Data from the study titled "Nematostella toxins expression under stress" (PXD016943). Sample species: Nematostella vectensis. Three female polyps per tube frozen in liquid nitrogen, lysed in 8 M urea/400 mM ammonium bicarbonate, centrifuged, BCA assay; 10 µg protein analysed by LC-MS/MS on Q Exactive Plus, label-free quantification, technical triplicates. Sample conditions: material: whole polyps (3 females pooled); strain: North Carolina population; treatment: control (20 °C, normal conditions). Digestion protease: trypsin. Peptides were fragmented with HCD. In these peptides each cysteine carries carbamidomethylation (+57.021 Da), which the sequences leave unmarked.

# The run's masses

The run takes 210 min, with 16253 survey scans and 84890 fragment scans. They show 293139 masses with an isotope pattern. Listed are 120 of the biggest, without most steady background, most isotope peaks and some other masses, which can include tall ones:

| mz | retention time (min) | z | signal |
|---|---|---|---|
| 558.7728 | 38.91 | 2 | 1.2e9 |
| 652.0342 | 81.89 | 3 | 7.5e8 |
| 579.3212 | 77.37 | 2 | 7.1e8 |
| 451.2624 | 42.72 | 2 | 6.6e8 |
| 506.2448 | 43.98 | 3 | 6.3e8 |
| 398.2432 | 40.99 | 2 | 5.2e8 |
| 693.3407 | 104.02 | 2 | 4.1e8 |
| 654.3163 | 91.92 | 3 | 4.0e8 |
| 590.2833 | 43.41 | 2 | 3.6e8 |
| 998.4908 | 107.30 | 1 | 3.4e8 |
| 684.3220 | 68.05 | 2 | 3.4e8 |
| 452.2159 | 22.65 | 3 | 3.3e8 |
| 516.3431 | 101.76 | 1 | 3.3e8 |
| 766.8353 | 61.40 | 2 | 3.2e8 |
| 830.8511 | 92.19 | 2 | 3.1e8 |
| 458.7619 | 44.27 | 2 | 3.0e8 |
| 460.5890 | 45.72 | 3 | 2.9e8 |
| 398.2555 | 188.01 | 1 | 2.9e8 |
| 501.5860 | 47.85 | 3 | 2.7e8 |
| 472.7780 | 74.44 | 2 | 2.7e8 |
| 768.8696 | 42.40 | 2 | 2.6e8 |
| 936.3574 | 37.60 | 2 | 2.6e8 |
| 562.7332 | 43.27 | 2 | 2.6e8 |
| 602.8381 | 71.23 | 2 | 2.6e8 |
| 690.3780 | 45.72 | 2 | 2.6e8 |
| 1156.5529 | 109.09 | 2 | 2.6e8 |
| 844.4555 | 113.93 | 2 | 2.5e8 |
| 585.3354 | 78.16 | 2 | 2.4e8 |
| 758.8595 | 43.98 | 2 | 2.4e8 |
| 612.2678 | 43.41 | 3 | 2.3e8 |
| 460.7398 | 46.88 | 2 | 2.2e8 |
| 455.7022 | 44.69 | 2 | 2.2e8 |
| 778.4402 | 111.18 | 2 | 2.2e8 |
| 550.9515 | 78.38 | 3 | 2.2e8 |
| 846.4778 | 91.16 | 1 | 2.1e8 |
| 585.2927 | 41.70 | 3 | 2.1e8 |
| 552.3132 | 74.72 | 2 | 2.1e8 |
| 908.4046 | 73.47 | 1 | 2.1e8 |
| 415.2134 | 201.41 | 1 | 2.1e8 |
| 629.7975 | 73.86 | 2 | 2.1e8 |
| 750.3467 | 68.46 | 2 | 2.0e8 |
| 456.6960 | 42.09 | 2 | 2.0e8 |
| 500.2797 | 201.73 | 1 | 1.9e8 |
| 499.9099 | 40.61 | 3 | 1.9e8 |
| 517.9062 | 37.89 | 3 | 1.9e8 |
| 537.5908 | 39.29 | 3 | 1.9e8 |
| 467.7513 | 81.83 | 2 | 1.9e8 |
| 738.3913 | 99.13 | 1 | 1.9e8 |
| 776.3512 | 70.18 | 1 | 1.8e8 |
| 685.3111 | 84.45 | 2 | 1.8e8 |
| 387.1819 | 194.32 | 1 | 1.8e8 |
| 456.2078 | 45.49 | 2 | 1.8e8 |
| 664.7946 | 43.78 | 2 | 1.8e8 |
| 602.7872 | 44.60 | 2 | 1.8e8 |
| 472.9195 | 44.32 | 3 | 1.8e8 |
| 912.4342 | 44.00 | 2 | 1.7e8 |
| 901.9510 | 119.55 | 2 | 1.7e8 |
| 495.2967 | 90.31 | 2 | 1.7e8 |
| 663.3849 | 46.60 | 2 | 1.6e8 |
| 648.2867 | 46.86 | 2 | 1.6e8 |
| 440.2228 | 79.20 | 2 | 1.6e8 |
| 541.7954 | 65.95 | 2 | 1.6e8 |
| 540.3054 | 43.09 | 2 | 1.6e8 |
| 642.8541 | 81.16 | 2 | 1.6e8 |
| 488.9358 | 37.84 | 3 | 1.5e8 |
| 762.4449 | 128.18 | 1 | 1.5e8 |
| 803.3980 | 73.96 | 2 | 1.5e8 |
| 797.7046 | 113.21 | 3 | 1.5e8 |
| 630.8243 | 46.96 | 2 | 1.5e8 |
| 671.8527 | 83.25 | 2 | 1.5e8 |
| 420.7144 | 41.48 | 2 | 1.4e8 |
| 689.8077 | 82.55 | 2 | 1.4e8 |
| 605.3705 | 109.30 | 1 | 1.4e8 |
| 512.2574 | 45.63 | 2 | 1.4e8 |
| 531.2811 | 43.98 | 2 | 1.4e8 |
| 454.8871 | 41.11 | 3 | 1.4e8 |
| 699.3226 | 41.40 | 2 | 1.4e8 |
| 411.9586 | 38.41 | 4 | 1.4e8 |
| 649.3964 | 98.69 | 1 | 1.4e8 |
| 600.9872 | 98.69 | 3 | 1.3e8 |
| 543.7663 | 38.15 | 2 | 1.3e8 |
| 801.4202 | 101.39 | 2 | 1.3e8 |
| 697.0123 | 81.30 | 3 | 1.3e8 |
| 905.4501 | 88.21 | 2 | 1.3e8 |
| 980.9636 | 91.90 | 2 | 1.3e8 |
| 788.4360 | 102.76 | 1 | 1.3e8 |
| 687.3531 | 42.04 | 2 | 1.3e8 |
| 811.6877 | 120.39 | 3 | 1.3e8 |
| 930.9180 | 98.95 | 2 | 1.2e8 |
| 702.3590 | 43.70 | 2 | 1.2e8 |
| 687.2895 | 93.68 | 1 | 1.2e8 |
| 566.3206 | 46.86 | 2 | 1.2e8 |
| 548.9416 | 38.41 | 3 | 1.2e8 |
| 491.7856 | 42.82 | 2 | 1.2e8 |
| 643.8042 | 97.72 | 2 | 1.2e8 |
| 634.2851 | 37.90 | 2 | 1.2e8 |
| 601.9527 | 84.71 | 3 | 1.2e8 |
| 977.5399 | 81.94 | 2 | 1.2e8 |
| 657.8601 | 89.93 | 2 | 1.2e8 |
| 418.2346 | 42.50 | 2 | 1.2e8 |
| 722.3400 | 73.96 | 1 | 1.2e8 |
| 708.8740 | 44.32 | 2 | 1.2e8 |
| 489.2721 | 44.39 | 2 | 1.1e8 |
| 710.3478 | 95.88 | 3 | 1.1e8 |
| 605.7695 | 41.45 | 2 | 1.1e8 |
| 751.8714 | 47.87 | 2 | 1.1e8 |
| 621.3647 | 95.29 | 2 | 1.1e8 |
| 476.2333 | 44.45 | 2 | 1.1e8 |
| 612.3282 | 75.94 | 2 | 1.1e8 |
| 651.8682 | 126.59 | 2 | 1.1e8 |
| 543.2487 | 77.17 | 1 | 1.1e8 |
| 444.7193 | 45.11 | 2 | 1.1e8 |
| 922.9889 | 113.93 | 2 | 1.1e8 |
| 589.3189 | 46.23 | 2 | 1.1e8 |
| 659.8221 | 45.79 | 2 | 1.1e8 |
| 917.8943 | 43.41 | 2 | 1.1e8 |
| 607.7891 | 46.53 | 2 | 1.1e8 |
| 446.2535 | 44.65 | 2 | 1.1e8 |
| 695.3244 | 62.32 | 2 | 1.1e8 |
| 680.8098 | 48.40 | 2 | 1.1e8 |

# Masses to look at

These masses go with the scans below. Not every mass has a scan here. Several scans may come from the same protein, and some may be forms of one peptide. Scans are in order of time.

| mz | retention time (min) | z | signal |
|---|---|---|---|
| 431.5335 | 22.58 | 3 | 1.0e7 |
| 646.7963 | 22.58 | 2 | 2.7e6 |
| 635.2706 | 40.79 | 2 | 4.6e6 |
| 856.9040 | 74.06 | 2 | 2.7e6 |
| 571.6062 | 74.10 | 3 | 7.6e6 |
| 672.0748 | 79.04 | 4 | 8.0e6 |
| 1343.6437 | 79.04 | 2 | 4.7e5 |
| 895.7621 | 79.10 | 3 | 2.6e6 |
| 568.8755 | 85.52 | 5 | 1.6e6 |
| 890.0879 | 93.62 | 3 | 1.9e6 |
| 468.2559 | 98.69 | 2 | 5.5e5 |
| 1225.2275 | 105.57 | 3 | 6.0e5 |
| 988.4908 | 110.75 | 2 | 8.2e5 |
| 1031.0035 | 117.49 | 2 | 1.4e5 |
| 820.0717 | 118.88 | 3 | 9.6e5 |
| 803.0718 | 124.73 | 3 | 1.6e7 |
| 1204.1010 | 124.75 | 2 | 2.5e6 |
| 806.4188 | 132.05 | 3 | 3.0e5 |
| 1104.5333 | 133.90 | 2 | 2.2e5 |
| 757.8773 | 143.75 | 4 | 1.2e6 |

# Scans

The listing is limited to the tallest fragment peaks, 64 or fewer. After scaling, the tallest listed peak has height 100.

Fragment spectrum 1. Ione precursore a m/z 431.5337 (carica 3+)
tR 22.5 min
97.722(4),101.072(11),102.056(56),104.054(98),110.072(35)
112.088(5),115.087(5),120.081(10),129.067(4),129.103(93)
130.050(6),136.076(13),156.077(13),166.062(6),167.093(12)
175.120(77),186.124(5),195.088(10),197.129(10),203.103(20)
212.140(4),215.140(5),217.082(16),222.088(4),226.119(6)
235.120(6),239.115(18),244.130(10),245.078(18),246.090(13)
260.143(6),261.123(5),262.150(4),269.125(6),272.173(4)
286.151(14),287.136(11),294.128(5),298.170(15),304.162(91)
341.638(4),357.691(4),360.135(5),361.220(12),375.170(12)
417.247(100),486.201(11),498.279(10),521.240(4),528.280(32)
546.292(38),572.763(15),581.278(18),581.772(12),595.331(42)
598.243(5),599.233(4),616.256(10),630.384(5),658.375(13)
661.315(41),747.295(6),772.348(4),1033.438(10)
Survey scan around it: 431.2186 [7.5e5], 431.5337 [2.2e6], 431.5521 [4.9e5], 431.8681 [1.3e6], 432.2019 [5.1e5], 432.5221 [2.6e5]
Match: MKDEQDEIER [confident, 99%]
From: Calreticulin (NEMVEDRAFT_v1g61368, A7RK57)
Assigned peaks: y1 (175.12), y2 (304.16), y3 (417.25), y4 (546.29), y5 (661.32), y8 (1033.44), y9++ (581.28), b2 (260.14), b3 (375.17), b6 (747.30), y2-H2O (286.15), y2-NH3 (287.14), y4-H2O (528.28), y6-NH3 (772.35), y9-NH3++ (572.76), b4-H2O (486.20), int DE-CO (217.08), int KD (244.13), int DE (245.08), immonium Q (101.07), immonium E (102.06), immonium M (104.05), immonium R-NH3 (112.09)

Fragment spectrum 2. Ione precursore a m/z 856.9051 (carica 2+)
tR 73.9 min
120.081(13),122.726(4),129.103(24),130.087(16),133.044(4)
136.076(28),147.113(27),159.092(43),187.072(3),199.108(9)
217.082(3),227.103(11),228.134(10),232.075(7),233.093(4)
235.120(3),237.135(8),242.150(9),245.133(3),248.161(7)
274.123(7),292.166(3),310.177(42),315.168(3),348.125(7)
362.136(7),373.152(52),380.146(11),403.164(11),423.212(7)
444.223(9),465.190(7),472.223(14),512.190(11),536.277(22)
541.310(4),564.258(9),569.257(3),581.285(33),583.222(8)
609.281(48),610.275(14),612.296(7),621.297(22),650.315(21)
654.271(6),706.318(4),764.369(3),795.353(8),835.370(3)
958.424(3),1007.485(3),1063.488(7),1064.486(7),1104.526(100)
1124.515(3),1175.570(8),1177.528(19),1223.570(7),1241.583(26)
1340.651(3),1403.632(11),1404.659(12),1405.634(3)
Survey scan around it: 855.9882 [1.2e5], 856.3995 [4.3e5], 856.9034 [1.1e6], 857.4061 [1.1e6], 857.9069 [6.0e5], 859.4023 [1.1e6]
Match: GEWVHPEIDNPEYK [confident, 99%]
From: Calreticulin (NEMVEDRAFT_v1g61368, A7RK57)
Assigned peaks: y1 (147.11), y2 (310.18), y4 (536.28), y5 (650.32), y9 (1104.53), y10 (1241.58), y10++ (621.30), y11 (1340.65), b2 (187.07), b3 (373.15), b4 (472.22), b5 (609.28), b7 (835.37), b9 (1063.49), b10 (1177.53), b12 (1403.63), y1-H2O (129.10), y1-NH3 (130.09), y2-H2O (292.17), y10-H2O (1223.57), y10-H2O++ (612.30), a4 (444.22), a5 (581.29), int PE-CO (199.11), int PE (227.10), int HP (235.12), int VH (237.14), int WVH (423.21), int PEIDN (569.26), immonium Y (136.08), immonium W (159.09), b9 isotope (1064.49)

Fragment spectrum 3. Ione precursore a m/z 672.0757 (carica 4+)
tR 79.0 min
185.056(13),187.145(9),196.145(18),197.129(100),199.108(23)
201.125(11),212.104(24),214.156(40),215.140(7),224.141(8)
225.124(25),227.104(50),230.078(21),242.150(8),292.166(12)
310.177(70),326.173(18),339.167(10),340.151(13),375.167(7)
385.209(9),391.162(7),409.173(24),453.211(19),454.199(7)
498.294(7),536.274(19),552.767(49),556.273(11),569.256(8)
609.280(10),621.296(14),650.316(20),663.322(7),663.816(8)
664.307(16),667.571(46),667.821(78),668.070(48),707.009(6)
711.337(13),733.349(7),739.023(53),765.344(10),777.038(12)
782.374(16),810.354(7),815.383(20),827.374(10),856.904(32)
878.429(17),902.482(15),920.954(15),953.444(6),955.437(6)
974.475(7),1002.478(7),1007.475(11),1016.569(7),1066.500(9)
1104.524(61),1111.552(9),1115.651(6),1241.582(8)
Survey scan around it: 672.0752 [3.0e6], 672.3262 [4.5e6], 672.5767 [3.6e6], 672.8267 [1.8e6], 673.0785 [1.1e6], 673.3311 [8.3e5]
Against scan 2, this peptide measures about 972.48 Da heavier. The peaks in common include scan 2's y2, y4, y5, y9, y10 and y10++.
Match: QIDNPNYKGEWVHPEIDNPEYK [confident, 99%]
From: Calreticulin (NEMVEDRAFT_v1g61368, A7RK57)
Assigned peaks: y2 (310.18), y4 (536.27), y5 (650.32), y6 (765.34), y7 (878.43), y8 (1007.48), y9 (1104.52), y9++ (552.77), y10 (1241.58), y10++ (621.30), y14++ (856.90), y15++ (920.95), y16++ (1002.48), y18+++ (739.02), y19+++ (777.04), y20+++ (815.38), b2 (242.15), y2-H2O (292.17), b2-H2O (224.14), b2-NH3 (225.12), b3-H2O (339.17), b3-NH3 (340.15), b4-H2O (453.21), b4-NH3 (454.20), b6-H2O (664.31), b7-H2O (827.37), b13-H2O++ (782.37), b18-H2O++ (1066.50), a2 (214.16), precursor-H2O++++ (667.57), precursor-NH3++++ (667.82), int PE-CO (199.11), int NP (212.10), int PE (227.10), int DN (230.08), int PNY (375.17), int PEIDN (569.26), precursor-NH3++++ isotope (668.07)

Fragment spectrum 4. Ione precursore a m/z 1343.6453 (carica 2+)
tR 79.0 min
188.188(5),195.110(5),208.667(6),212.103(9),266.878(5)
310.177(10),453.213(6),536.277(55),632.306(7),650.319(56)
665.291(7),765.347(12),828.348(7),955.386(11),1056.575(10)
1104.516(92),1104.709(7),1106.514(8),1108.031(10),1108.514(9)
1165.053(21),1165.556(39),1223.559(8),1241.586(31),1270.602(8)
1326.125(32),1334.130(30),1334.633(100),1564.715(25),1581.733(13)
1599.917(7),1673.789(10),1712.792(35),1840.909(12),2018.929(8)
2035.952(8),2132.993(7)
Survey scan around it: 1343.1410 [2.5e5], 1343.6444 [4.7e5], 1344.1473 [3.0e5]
Match: QIDNPNYKGEWVHPEIDNPEYK with an M+1 precursor [probable, 90%]
From: Calreticulin (NEMVEDRAFT_v1g61368, A7RK57)
Assigned peaks: y2 (310.18), y4 (536.28), y5 (650.32), y6 (765.35), y9 (1104.52), y10 (1241.59), y14 (1712.79), y15 (1840.91), y18++ (1108.03), y19++ (1165.05), b13 (1581.73), b17 (2035.95), y5-H2O (632.31), y10-H2O (1223.56), y21-NH3++ (1270.60), b4-H2O (453.21), b6-NH3 (665.29), b7-NH3 (828.35), b13-NH3 (1564.72), b17-NH3 (2018.93), b18-NH3 (2132.99), precursor-H2O++ (1334.13), precursor-NH3++ (1334.63), int NP (212.10), y19++ isotope (1165.56)

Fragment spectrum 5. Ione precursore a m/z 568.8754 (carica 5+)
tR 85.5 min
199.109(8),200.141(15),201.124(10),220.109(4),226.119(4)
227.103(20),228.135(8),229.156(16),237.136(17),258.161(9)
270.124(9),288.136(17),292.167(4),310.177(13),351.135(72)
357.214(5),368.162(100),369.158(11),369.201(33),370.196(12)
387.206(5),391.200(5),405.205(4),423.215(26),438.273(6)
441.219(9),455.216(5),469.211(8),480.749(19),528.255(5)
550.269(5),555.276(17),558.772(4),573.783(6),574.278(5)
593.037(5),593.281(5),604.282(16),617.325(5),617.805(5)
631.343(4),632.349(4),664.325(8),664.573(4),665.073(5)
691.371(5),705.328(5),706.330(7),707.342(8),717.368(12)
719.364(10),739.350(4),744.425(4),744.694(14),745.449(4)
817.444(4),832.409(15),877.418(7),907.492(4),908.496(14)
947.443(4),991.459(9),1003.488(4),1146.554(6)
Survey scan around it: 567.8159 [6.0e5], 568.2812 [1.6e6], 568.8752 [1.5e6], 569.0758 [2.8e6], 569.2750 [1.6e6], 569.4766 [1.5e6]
Match: GEWVHPEIDNPEYKADDKLYMYK [confident, 99%]
From: Calreticulin (NEMVEDRAFT_v1g61368, A7RK57)
Assigned peaks: y2 (310.18), y3 (441.22), y4 (604.28), y5 (717.37), y7++ (480.75), y9 (1146.55), y9++ (573.78), y11++ (719.36), y13++ (832.41), y13+++ (555.28), y16++ (1003.49), y18+++ (744.69), b6 (706.33), y2-H2O (292.17), int DKL (357.21), int WVH (423.22), int PEID (455.22)

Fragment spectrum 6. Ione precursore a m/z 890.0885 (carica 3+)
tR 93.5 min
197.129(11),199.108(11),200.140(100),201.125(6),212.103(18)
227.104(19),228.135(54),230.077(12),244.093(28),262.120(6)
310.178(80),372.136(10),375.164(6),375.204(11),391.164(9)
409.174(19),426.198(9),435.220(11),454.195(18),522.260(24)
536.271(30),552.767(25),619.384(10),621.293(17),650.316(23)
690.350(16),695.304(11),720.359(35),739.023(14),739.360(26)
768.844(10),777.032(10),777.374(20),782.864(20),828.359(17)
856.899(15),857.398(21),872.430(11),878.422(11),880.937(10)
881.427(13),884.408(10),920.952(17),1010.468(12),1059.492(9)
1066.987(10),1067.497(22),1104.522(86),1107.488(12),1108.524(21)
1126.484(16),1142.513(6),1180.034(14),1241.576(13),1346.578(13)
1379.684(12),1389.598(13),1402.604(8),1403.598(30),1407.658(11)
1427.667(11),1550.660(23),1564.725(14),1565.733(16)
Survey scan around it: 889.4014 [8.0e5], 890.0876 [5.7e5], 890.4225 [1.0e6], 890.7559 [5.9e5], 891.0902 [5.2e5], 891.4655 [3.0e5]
Relative to scan 3, the neutral mass is about 17.03 Da lighter. Shared peaks include scan 3's y7, y9, y9++, y10, y10++, y14++, y15++ and y19+++.
Match: [-17.0265]-QIDNPNYKGEWVHPEIDNPEYK [confident, 99%]
From: Calreticulin (NEMVEDRAFT_v1g61368, A7RK57)
Assigned peaks: y2 (310.18), y4 (536.27), y5 (650.32), y7 (878.42), y9 (1104.52), y9++ (552.77), y10 (1241.58), y10++ (621.29), y14++ (856.90), y15++ (920.95), y17++ (1059.49), y19+++ (777.03), b4 (454.20), b7 (828.36), b10 (1142.51), b12 (1427.67), b13 (1564.73), b13++ (782.86), b18++ (1066.99), b20++ (1180.03), a2 (197.13), a4 (426.20), precursor-NH3+++ (884.41), int PNY (375.16), y14++ isotope (857.40), b18++ isotope (1067.50), b13 isotope (1565.73)

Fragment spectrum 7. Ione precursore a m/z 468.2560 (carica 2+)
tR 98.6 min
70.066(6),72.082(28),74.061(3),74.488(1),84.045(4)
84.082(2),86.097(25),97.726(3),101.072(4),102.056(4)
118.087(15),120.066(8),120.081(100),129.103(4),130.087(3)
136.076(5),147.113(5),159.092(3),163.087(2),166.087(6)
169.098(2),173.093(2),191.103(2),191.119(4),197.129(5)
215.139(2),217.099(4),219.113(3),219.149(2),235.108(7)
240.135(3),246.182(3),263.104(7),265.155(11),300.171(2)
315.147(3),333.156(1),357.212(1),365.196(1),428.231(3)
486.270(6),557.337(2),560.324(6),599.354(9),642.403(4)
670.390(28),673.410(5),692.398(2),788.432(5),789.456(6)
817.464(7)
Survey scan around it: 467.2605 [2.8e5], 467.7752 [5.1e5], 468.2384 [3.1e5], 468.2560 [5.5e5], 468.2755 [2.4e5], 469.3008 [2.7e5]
Match: FDLWQVK [likely, 80%]
From: Calreticulin (NEMVEDRAFT_v1g61368, A7RK57), if the peptide is right
Assigned peaks: y1 (147.11), y2 (246.18), y4 (560.32), y5 (673.41), y6 (788.43), b2 (263.10), y1-H2O (129.10), y1-NH3 (130.09), y3-NH3 (357.21), a2 (235.11), int LW (300.17), int WQ (315.15), int LWQ (428.23), immonium V (72.08), immonium Q-NH3 (84.05), immonium K-NH3 (84.08), immonium L/I (86.10), immonium Q (101.07), immonium F (120.08), immonium W (159.09)

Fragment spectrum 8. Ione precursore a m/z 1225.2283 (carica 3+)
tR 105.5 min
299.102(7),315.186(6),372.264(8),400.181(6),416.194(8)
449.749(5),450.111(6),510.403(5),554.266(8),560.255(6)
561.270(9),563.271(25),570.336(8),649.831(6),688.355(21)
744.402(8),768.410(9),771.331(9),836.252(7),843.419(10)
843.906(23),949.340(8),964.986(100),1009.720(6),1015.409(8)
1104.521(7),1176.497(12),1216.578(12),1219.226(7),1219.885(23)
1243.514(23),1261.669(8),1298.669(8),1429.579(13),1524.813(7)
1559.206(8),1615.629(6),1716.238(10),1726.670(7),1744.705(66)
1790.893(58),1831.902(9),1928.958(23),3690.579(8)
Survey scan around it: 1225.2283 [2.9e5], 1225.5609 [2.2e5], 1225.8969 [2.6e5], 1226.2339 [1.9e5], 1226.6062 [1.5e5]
Match: KPEDWDDEIDGEWEPPMIDNPEYKGEWKPK with an M+1 precursor [probable, 90%]
From: Calreticulin (NEMVEDRAFT_v1g61368, A7RK57)
Assigned peaks: y3 (372.26), y6 (744.40), y10 (1261.67), y11++ (688.36), y15 (1831.90), y16 (1928.96), y16++ (964.99), b6 (771.33), b8 (1015.41), b10 (1243.51), b12 (1429.58), b14 (1744.71), b14-H2O (1726.67), precursor-NH3+++ (1219.23), int PPMID (554.27)

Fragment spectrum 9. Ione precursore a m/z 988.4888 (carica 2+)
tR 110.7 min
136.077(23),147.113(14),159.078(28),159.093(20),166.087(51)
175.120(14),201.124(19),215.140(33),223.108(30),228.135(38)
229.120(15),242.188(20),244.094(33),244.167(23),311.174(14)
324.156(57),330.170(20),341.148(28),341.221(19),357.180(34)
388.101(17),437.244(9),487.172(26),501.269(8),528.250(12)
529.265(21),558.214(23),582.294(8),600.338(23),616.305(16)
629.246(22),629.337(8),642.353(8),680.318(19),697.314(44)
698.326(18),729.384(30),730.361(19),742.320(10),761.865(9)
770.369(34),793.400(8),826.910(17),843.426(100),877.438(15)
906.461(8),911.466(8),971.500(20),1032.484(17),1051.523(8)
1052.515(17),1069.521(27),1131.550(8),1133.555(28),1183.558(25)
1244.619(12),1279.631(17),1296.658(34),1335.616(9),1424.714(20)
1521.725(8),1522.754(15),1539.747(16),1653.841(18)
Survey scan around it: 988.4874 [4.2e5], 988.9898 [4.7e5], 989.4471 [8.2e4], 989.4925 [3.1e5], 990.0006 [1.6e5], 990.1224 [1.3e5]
Match: IKSGDVENPENLQDLTGF [confident, 99%]
From: Heat shock factor-binding protein 1 (NEMVEDRAFT_v1g237320, A7SJY7)
Assigned peaks: y1 (166.09), y2 (223.11), y3 (324.16), y4 (437.24), y6 (680.32), y7 (793.40), y10 (1133.56), b2 (242.19), b5 (501.27), b6 (600.34), b7 (729.38), b8 (843.43), b10 (1069.52), b11 (1183.56), b12 (1296.66), b13 (1424.71), b14 (1539.75), b14++ (770.37), b15++ (826.91), b16++ (877.44), b10-H2O (1051.52), b12-NH3 (1279.63), b14-H2O (1521.73), b14-NH3++ (761.87), int TG (159.08), int VE-CO (201.12), int LT (215.14), int NL (228.14), int VE (229.12), int EN (244.09), int DLT (330.17), int ENP (341.15), int ENL (357.18), int PENLQ (582.29), int PENLQD (697.31)

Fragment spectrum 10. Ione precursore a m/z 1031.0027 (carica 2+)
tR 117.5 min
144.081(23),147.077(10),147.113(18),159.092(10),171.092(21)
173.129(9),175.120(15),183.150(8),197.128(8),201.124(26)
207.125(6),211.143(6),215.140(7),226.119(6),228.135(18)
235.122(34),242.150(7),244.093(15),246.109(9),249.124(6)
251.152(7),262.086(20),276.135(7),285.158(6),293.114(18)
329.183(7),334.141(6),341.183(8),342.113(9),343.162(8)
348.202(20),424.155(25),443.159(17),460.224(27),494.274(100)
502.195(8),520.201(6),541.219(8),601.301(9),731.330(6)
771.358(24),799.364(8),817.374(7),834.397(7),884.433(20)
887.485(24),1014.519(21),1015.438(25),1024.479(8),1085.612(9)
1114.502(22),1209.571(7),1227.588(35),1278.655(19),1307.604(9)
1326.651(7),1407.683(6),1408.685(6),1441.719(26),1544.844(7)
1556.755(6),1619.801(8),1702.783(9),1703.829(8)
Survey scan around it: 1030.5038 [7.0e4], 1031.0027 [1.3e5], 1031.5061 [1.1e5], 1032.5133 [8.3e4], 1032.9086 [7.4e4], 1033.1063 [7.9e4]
Match: SGTIFDNVLVTDSVEHAEQ [probable, 90%]
From: Calreticulin (NEMVEDRAFT_v1g61368, A7RK57)
Assigned peaks: y1 (147.08), y7 (799.36), y9 (1015.44), y10 (1114.50), y11 (1227.59), y12 (1326.65), y15 (1702.78), b3 (246.11), b8 (834.40), y11-H2O (1209.57), b4-H2O (341.18), b8-NH3 (817.37), b17-H2O++ (884.43)

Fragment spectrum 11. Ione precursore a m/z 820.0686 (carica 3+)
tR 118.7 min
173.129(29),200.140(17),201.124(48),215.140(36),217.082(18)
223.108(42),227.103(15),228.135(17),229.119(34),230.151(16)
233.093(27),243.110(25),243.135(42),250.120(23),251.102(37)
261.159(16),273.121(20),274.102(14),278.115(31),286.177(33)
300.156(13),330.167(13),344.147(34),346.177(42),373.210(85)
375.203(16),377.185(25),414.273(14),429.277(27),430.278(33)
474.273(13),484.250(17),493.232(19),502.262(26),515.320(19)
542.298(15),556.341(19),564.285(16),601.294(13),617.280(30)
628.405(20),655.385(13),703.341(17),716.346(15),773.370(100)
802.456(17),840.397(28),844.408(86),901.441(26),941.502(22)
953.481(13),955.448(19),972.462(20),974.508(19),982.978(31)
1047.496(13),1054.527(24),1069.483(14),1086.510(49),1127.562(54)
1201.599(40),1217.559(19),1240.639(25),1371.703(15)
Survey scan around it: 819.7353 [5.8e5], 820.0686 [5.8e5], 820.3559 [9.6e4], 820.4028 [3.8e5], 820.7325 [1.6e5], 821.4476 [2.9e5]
Match: IDDLEKNIGELMNQAGVDEPEK with an M+1 precursor [confident, 99%]
From: Heat shock factor-binding protein 1 (NEMVEDRAFT_v1g237320, A7SJY7)
Assigned peaks: y3 (373.21), y5 (617.28), y6 (716.35), y7 (773.37), y8 (844.41), y9 (972.46), y10 (1086.51), y11 (1217.56), b2 (229.12), b3 (344.15), b8 (941.50), b10 (1127.56), b10++ (564.29), b11 (1240.64), y9-NH3 (955.45), y10-NH3 (1069.48), a2 (201.12), int NI-CO (200.14), int LE-CO (215.14), int EP (227.10), int NI (228.14), int NQ (243.11), int LE (243.14), int IGE (300.16)

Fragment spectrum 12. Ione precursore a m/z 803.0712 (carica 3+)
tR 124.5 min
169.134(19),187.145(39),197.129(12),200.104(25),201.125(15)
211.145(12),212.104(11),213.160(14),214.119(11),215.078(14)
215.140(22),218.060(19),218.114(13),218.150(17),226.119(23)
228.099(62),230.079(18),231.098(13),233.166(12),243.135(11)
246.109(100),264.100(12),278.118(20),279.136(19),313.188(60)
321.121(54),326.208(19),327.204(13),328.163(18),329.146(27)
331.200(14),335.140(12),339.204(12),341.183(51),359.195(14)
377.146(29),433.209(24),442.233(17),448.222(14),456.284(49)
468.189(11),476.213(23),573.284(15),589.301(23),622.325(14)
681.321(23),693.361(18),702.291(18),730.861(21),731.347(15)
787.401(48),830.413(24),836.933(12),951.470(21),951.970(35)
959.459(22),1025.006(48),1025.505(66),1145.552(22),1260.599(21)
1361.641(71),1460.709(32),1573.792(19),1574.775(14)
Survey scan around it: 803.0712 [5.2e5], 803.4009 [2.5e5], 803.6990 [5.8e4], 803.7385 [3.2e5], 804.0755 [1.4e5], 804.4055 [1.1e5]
Relative to scan 10, this peptide measures about 346.20 Da heavier. The peaks in common include scan 10's b3. Shifted by that mass: scan 10's y7 to 1145.55 (y10 here), y9 to 1361.64 (y12 here), y10 to 1460.71 (y13 here), y11 to 1573.79 (y14 here).
Match: SGTIFDNVLVTDSVEHAEQFAK [confident, 99%]
From: Calreticulin (NEMVEDRAFT_v1g61368, A7RK57)
Assigned peaks: y2 (218.15), y5 (622.33), y6 (693.36), y7 (830.41), y8 (959.46), y10 (1145.55), y10++ (573.28), y11 (1260.60), y12 (1361.64), y12++ (681.32), y13 (1460.71), y13++ (730.86), y14 (1573.79), y14++ (787.40), y15++ (836.93), y17++ (951.47), y18++ (1025.01), b3 (246.11), b4 (359.20), y2-NH3 (201.13), b3-H2O (228.10), b4-H2O (341.18), a3 (218.11), a4 (331.20), int TI-CO (187.15), int TI-H2O (197.13), int VL (213.16), int NV (214.12), int TI (215.14), int DN (230.08), int NVL (327.20), int DNV (329.15), int FDN (377.15), int DNVL (442.23), int FDNV (476.21), y17++ isotope (951.97), y18++ isotope (1025.51)

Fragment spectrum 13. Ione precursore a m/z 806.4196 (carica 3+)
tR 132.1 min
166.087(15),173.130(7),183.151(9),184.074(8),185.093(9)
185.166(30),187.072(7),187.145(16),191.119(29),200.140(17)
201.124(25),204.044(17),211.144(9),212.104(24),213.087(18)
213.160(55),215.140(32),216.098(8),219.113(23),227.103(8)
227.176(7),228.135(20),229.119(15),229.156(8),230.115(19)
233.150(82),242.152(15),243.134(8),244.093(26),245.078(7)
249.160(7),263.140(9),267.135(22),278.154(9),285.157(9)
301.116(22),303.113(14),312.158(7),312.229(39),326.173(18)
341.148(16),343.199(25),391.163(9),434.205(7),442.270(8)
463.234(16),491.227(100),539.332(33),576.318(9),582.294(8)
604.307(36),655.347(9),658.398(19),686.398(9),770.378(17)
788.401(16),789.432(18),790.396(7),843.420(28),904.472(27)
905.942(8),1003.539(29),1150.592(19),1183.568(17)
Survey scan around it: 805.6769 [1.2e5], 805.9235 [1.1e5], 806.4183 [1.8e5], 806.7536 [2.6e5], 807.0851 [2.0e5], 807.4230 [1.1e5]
Against scan 9, the neutral mass is about 441.27 Da heavier. Recurring here: that scan's b8, b11 and b14++.
Match: IKSGDVENPENLQDLTGFVQTL [possible, 60%]
From: Heat shock factor-binding protein 1 (NEMVEDRAFT_v1g237320, A7SJY7), if the peptide is right
Assigned peaks: y2 (233.15), b8 (843.42), b11 (1183.57), b14++ (770.38), b17++ (905.94), y2-H2O (215.14), y3-H2O (343.20), y4-H2O (442.27)

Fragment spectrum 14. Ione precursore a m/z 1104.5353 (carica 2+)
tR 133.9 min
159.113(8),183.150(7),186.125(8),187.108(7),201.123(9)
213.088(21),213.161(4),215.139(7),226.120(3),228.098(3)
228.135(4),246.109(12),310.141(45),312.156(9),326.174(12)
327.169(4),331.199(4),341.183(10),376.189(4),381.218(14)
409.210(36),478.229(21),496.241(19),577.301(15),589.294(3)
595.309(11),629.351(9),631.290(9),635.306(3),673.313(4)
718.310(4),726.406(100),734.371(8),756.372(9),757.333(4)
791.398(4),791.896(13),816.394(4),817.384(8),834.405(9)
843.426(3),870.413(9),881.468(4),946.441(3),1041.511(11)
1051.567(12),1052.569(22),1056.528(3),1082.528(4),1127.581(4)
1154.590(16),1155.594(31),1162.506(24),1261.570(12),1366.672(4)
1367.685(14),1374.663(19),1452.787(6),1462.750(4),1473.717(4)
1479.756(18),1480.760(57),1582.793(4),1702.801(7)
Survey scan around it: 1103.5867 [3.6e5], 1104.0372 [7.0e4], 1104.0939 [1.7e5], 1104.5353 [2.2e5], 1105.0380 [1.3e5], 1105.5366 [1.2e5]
Against scan 10, the neutral mass is about 147.07 Da heavier. Recurring here: that scan's b3 and b8. Moved by the same mass: scan 10's y7 to 946.44 (y8 here), y9 to 1162.51 (y10 here), y10 to 1261.57 (y11 here), y11 to 1374.66 (y12 here), y12 to 1473.72 (y13 here).
Match: SGTIFDNVLVTDSVEHAEQF [probable, 90%]
From: Calreticulin (NEMVEDRAFT_v1g61368, A7RK57)
Assigned peaks: y5 (631.29), y8 (946.44), y10 (1162.51), y11 (1261.57), y12 (1374.66), y13 (1473.72), y15 (1702.80), b3 (246.11), b8 (834.41), b3-H2O (228.10), b4-H2O (341.18), b7-NH3 (718.31), b8-H2O (816.39), b8-NH3 (817.38)

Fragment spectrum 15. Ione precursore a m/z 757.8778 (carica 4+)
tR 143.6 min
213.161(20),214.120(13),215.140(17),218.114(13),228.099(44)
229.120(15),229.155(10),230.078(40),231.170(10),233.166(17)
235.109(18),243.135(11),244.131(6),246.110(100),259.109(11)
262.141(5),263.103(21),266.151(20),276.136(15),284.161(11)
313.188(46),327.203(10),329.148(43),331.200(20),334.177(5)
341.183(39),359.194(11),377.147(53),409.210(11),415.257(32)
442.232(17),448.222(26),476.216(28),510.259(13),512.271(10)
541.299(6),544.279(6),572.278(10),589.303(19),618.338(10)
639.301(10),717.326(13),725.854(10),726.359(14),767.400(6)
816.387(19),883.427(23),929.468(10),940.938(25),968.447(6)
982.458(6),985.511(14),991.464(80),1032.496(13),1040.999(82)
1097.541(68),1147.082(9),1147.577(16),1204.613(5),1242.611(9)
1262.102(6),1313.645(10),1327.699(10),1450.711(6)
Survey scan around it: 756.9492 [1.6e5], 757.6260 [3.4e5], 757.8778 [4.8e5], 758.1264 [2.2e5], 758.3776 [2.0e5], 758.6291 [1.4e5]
Match: SGTIFDNVLVTDSVEHAEQFAKETFDK with an M+1 precursor [confident, 99%]
From: Calreticulin (NEMVEDRAFT_v1g61368, A7RK57)
Assigned peaks: y2 (262.14), y3 (409.21), y4 (510.26), y5 (639.30), y6 (767.40), y8 (985.51), y10 (1242.61), y11 (1313.65), y12 (1450.71), y12++ (725.85), y15++ (883.43), y16++ (940.94), y17++ (991.46), y18++ (1041.00), y19++ (1097.54), y20++ (1147.08), b3 (246.11), b4 (359.19), y2-H2O (244.13), y17-H2O++ (982.46), b3-H2O (228.10), b4-H2O (341.18), b7-H2O (717.33), b8-H2O (816.39), a3 (218.11), a4 (331.20), int VL (213.16), int NV (214.12), int TI (215.14), int VE (229.12), int DN (230.08), int FD-CO (235.11), int FD (263.10), int QF (276.14), int NVL (327.20), int DNV (329.15), int FDN (377.15), int DNVL (442.23), int FDNV (476.22), y12++ isotope (726.36), y20++ isotope (1147.58)

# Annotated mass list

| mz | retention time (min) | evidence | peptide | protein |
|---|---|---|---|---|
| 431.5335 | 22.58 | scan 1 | MKDEQDEIER | Calreticulin (A7RK57) |
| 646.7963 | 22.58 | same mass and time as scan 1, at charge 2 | MKDEQDEIER | Calreticulin (A7RK57) |
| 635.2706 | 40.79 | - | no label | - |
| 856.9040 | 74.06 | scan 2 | GEWVHPEIDNPEYK | Calreticulin (A7RK57) |
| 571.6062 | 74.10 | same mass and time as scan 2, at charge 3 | GEWVHPEIDNPEYK | Calreticulin (A7RK57) |
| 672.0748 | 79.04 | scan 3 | QIDNPNYKGEWVHPEIDNPEYK | Calreticulin (A7RK57) |
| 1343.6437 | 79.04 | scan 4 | QIDNPNYKGEWVHPEIDNPEYK with an M+1 precursor | Calreticulin (A7RK57) |
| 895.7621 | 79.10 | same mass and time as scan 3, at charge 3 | QIDNPNYKGEWVHPEIDNPEYK | Calreticulin (A7RK57) |
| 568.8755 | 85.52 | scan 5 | GEWVHPEIDNPEYKADDKLYMYK | Calreticulin (A7RK57) |
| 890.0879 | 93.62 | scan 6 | [-17.0265]-QIDNPNYKGEWVHPEIDNPEYK | Calreticulin (A7RK57) |
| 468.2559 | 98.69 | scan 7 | FDLWQVK (uncertain) | Calreticulin (A7RK57), if the peptide is right |
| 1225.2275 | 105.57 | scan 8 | KPEDWDDEIDGEWEPPMIDNPEYKGEWKPK with an M+1 precursor | Calreticulin (A7RK57) |
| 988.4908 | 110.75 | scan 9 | IKSGDVENPENLQDLTGF | Heat shock factor-binding protein 1 (A7SJY7) |
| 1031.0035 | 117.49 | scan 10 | SGTIFDNVLVTDSVEHAEQ | Calreticulin (A7RK57) |
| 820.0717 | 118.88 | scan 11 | IDDLEKNIGELMNQAGVDEPEK with an M+1 precursor | Heat shock factor-binding protein 1 (A7SJY7) |
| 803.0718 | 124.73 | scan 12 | SGTIFDNVLVTDSVEHAEQFAK | Calreticulin (A7RK57) |
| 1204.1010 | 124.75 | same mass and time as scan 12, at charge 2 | SGTIFDNVLVTDSVEHAEQFAK | Calreticulin (A7RK57) |
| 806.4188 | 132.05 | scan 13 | IKSGDVENPENLQDLTGFVQTL (uncertain) | Heat shock factor-binding protein 1 (A7SJY7), if the peptide is right |
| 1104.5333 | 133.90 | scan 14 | SGTIFDNVLVTDSVEHAEQF | Calreticulin (A7RK57) |
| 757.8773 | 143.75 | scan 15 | SGTIFDNVLVTDSVEHAEQFAKETFDK with an M+1 precursor | Calreticulin (A7RK57) |

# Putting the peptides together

- Scans 1, 2, 3, 4, 5, 6, 8, 10, 12, 14 and 15: 9 peptides of Calreticulin (NEMVEDRAFT_v1g61368, A7RK57). These scans cover residues 220-280, 294-320 and 328-337 of its 366 residues. Scan 7 may belong here too.
- Scans 9 and 11: 2 peptides of Heat shock factor-binding protein 1 (NEMVEDRAFT_v1g237320, A7SJY7). These scans cover residues 6-23 and 53-74 of its 74 residues. Scan 13 may belong here too.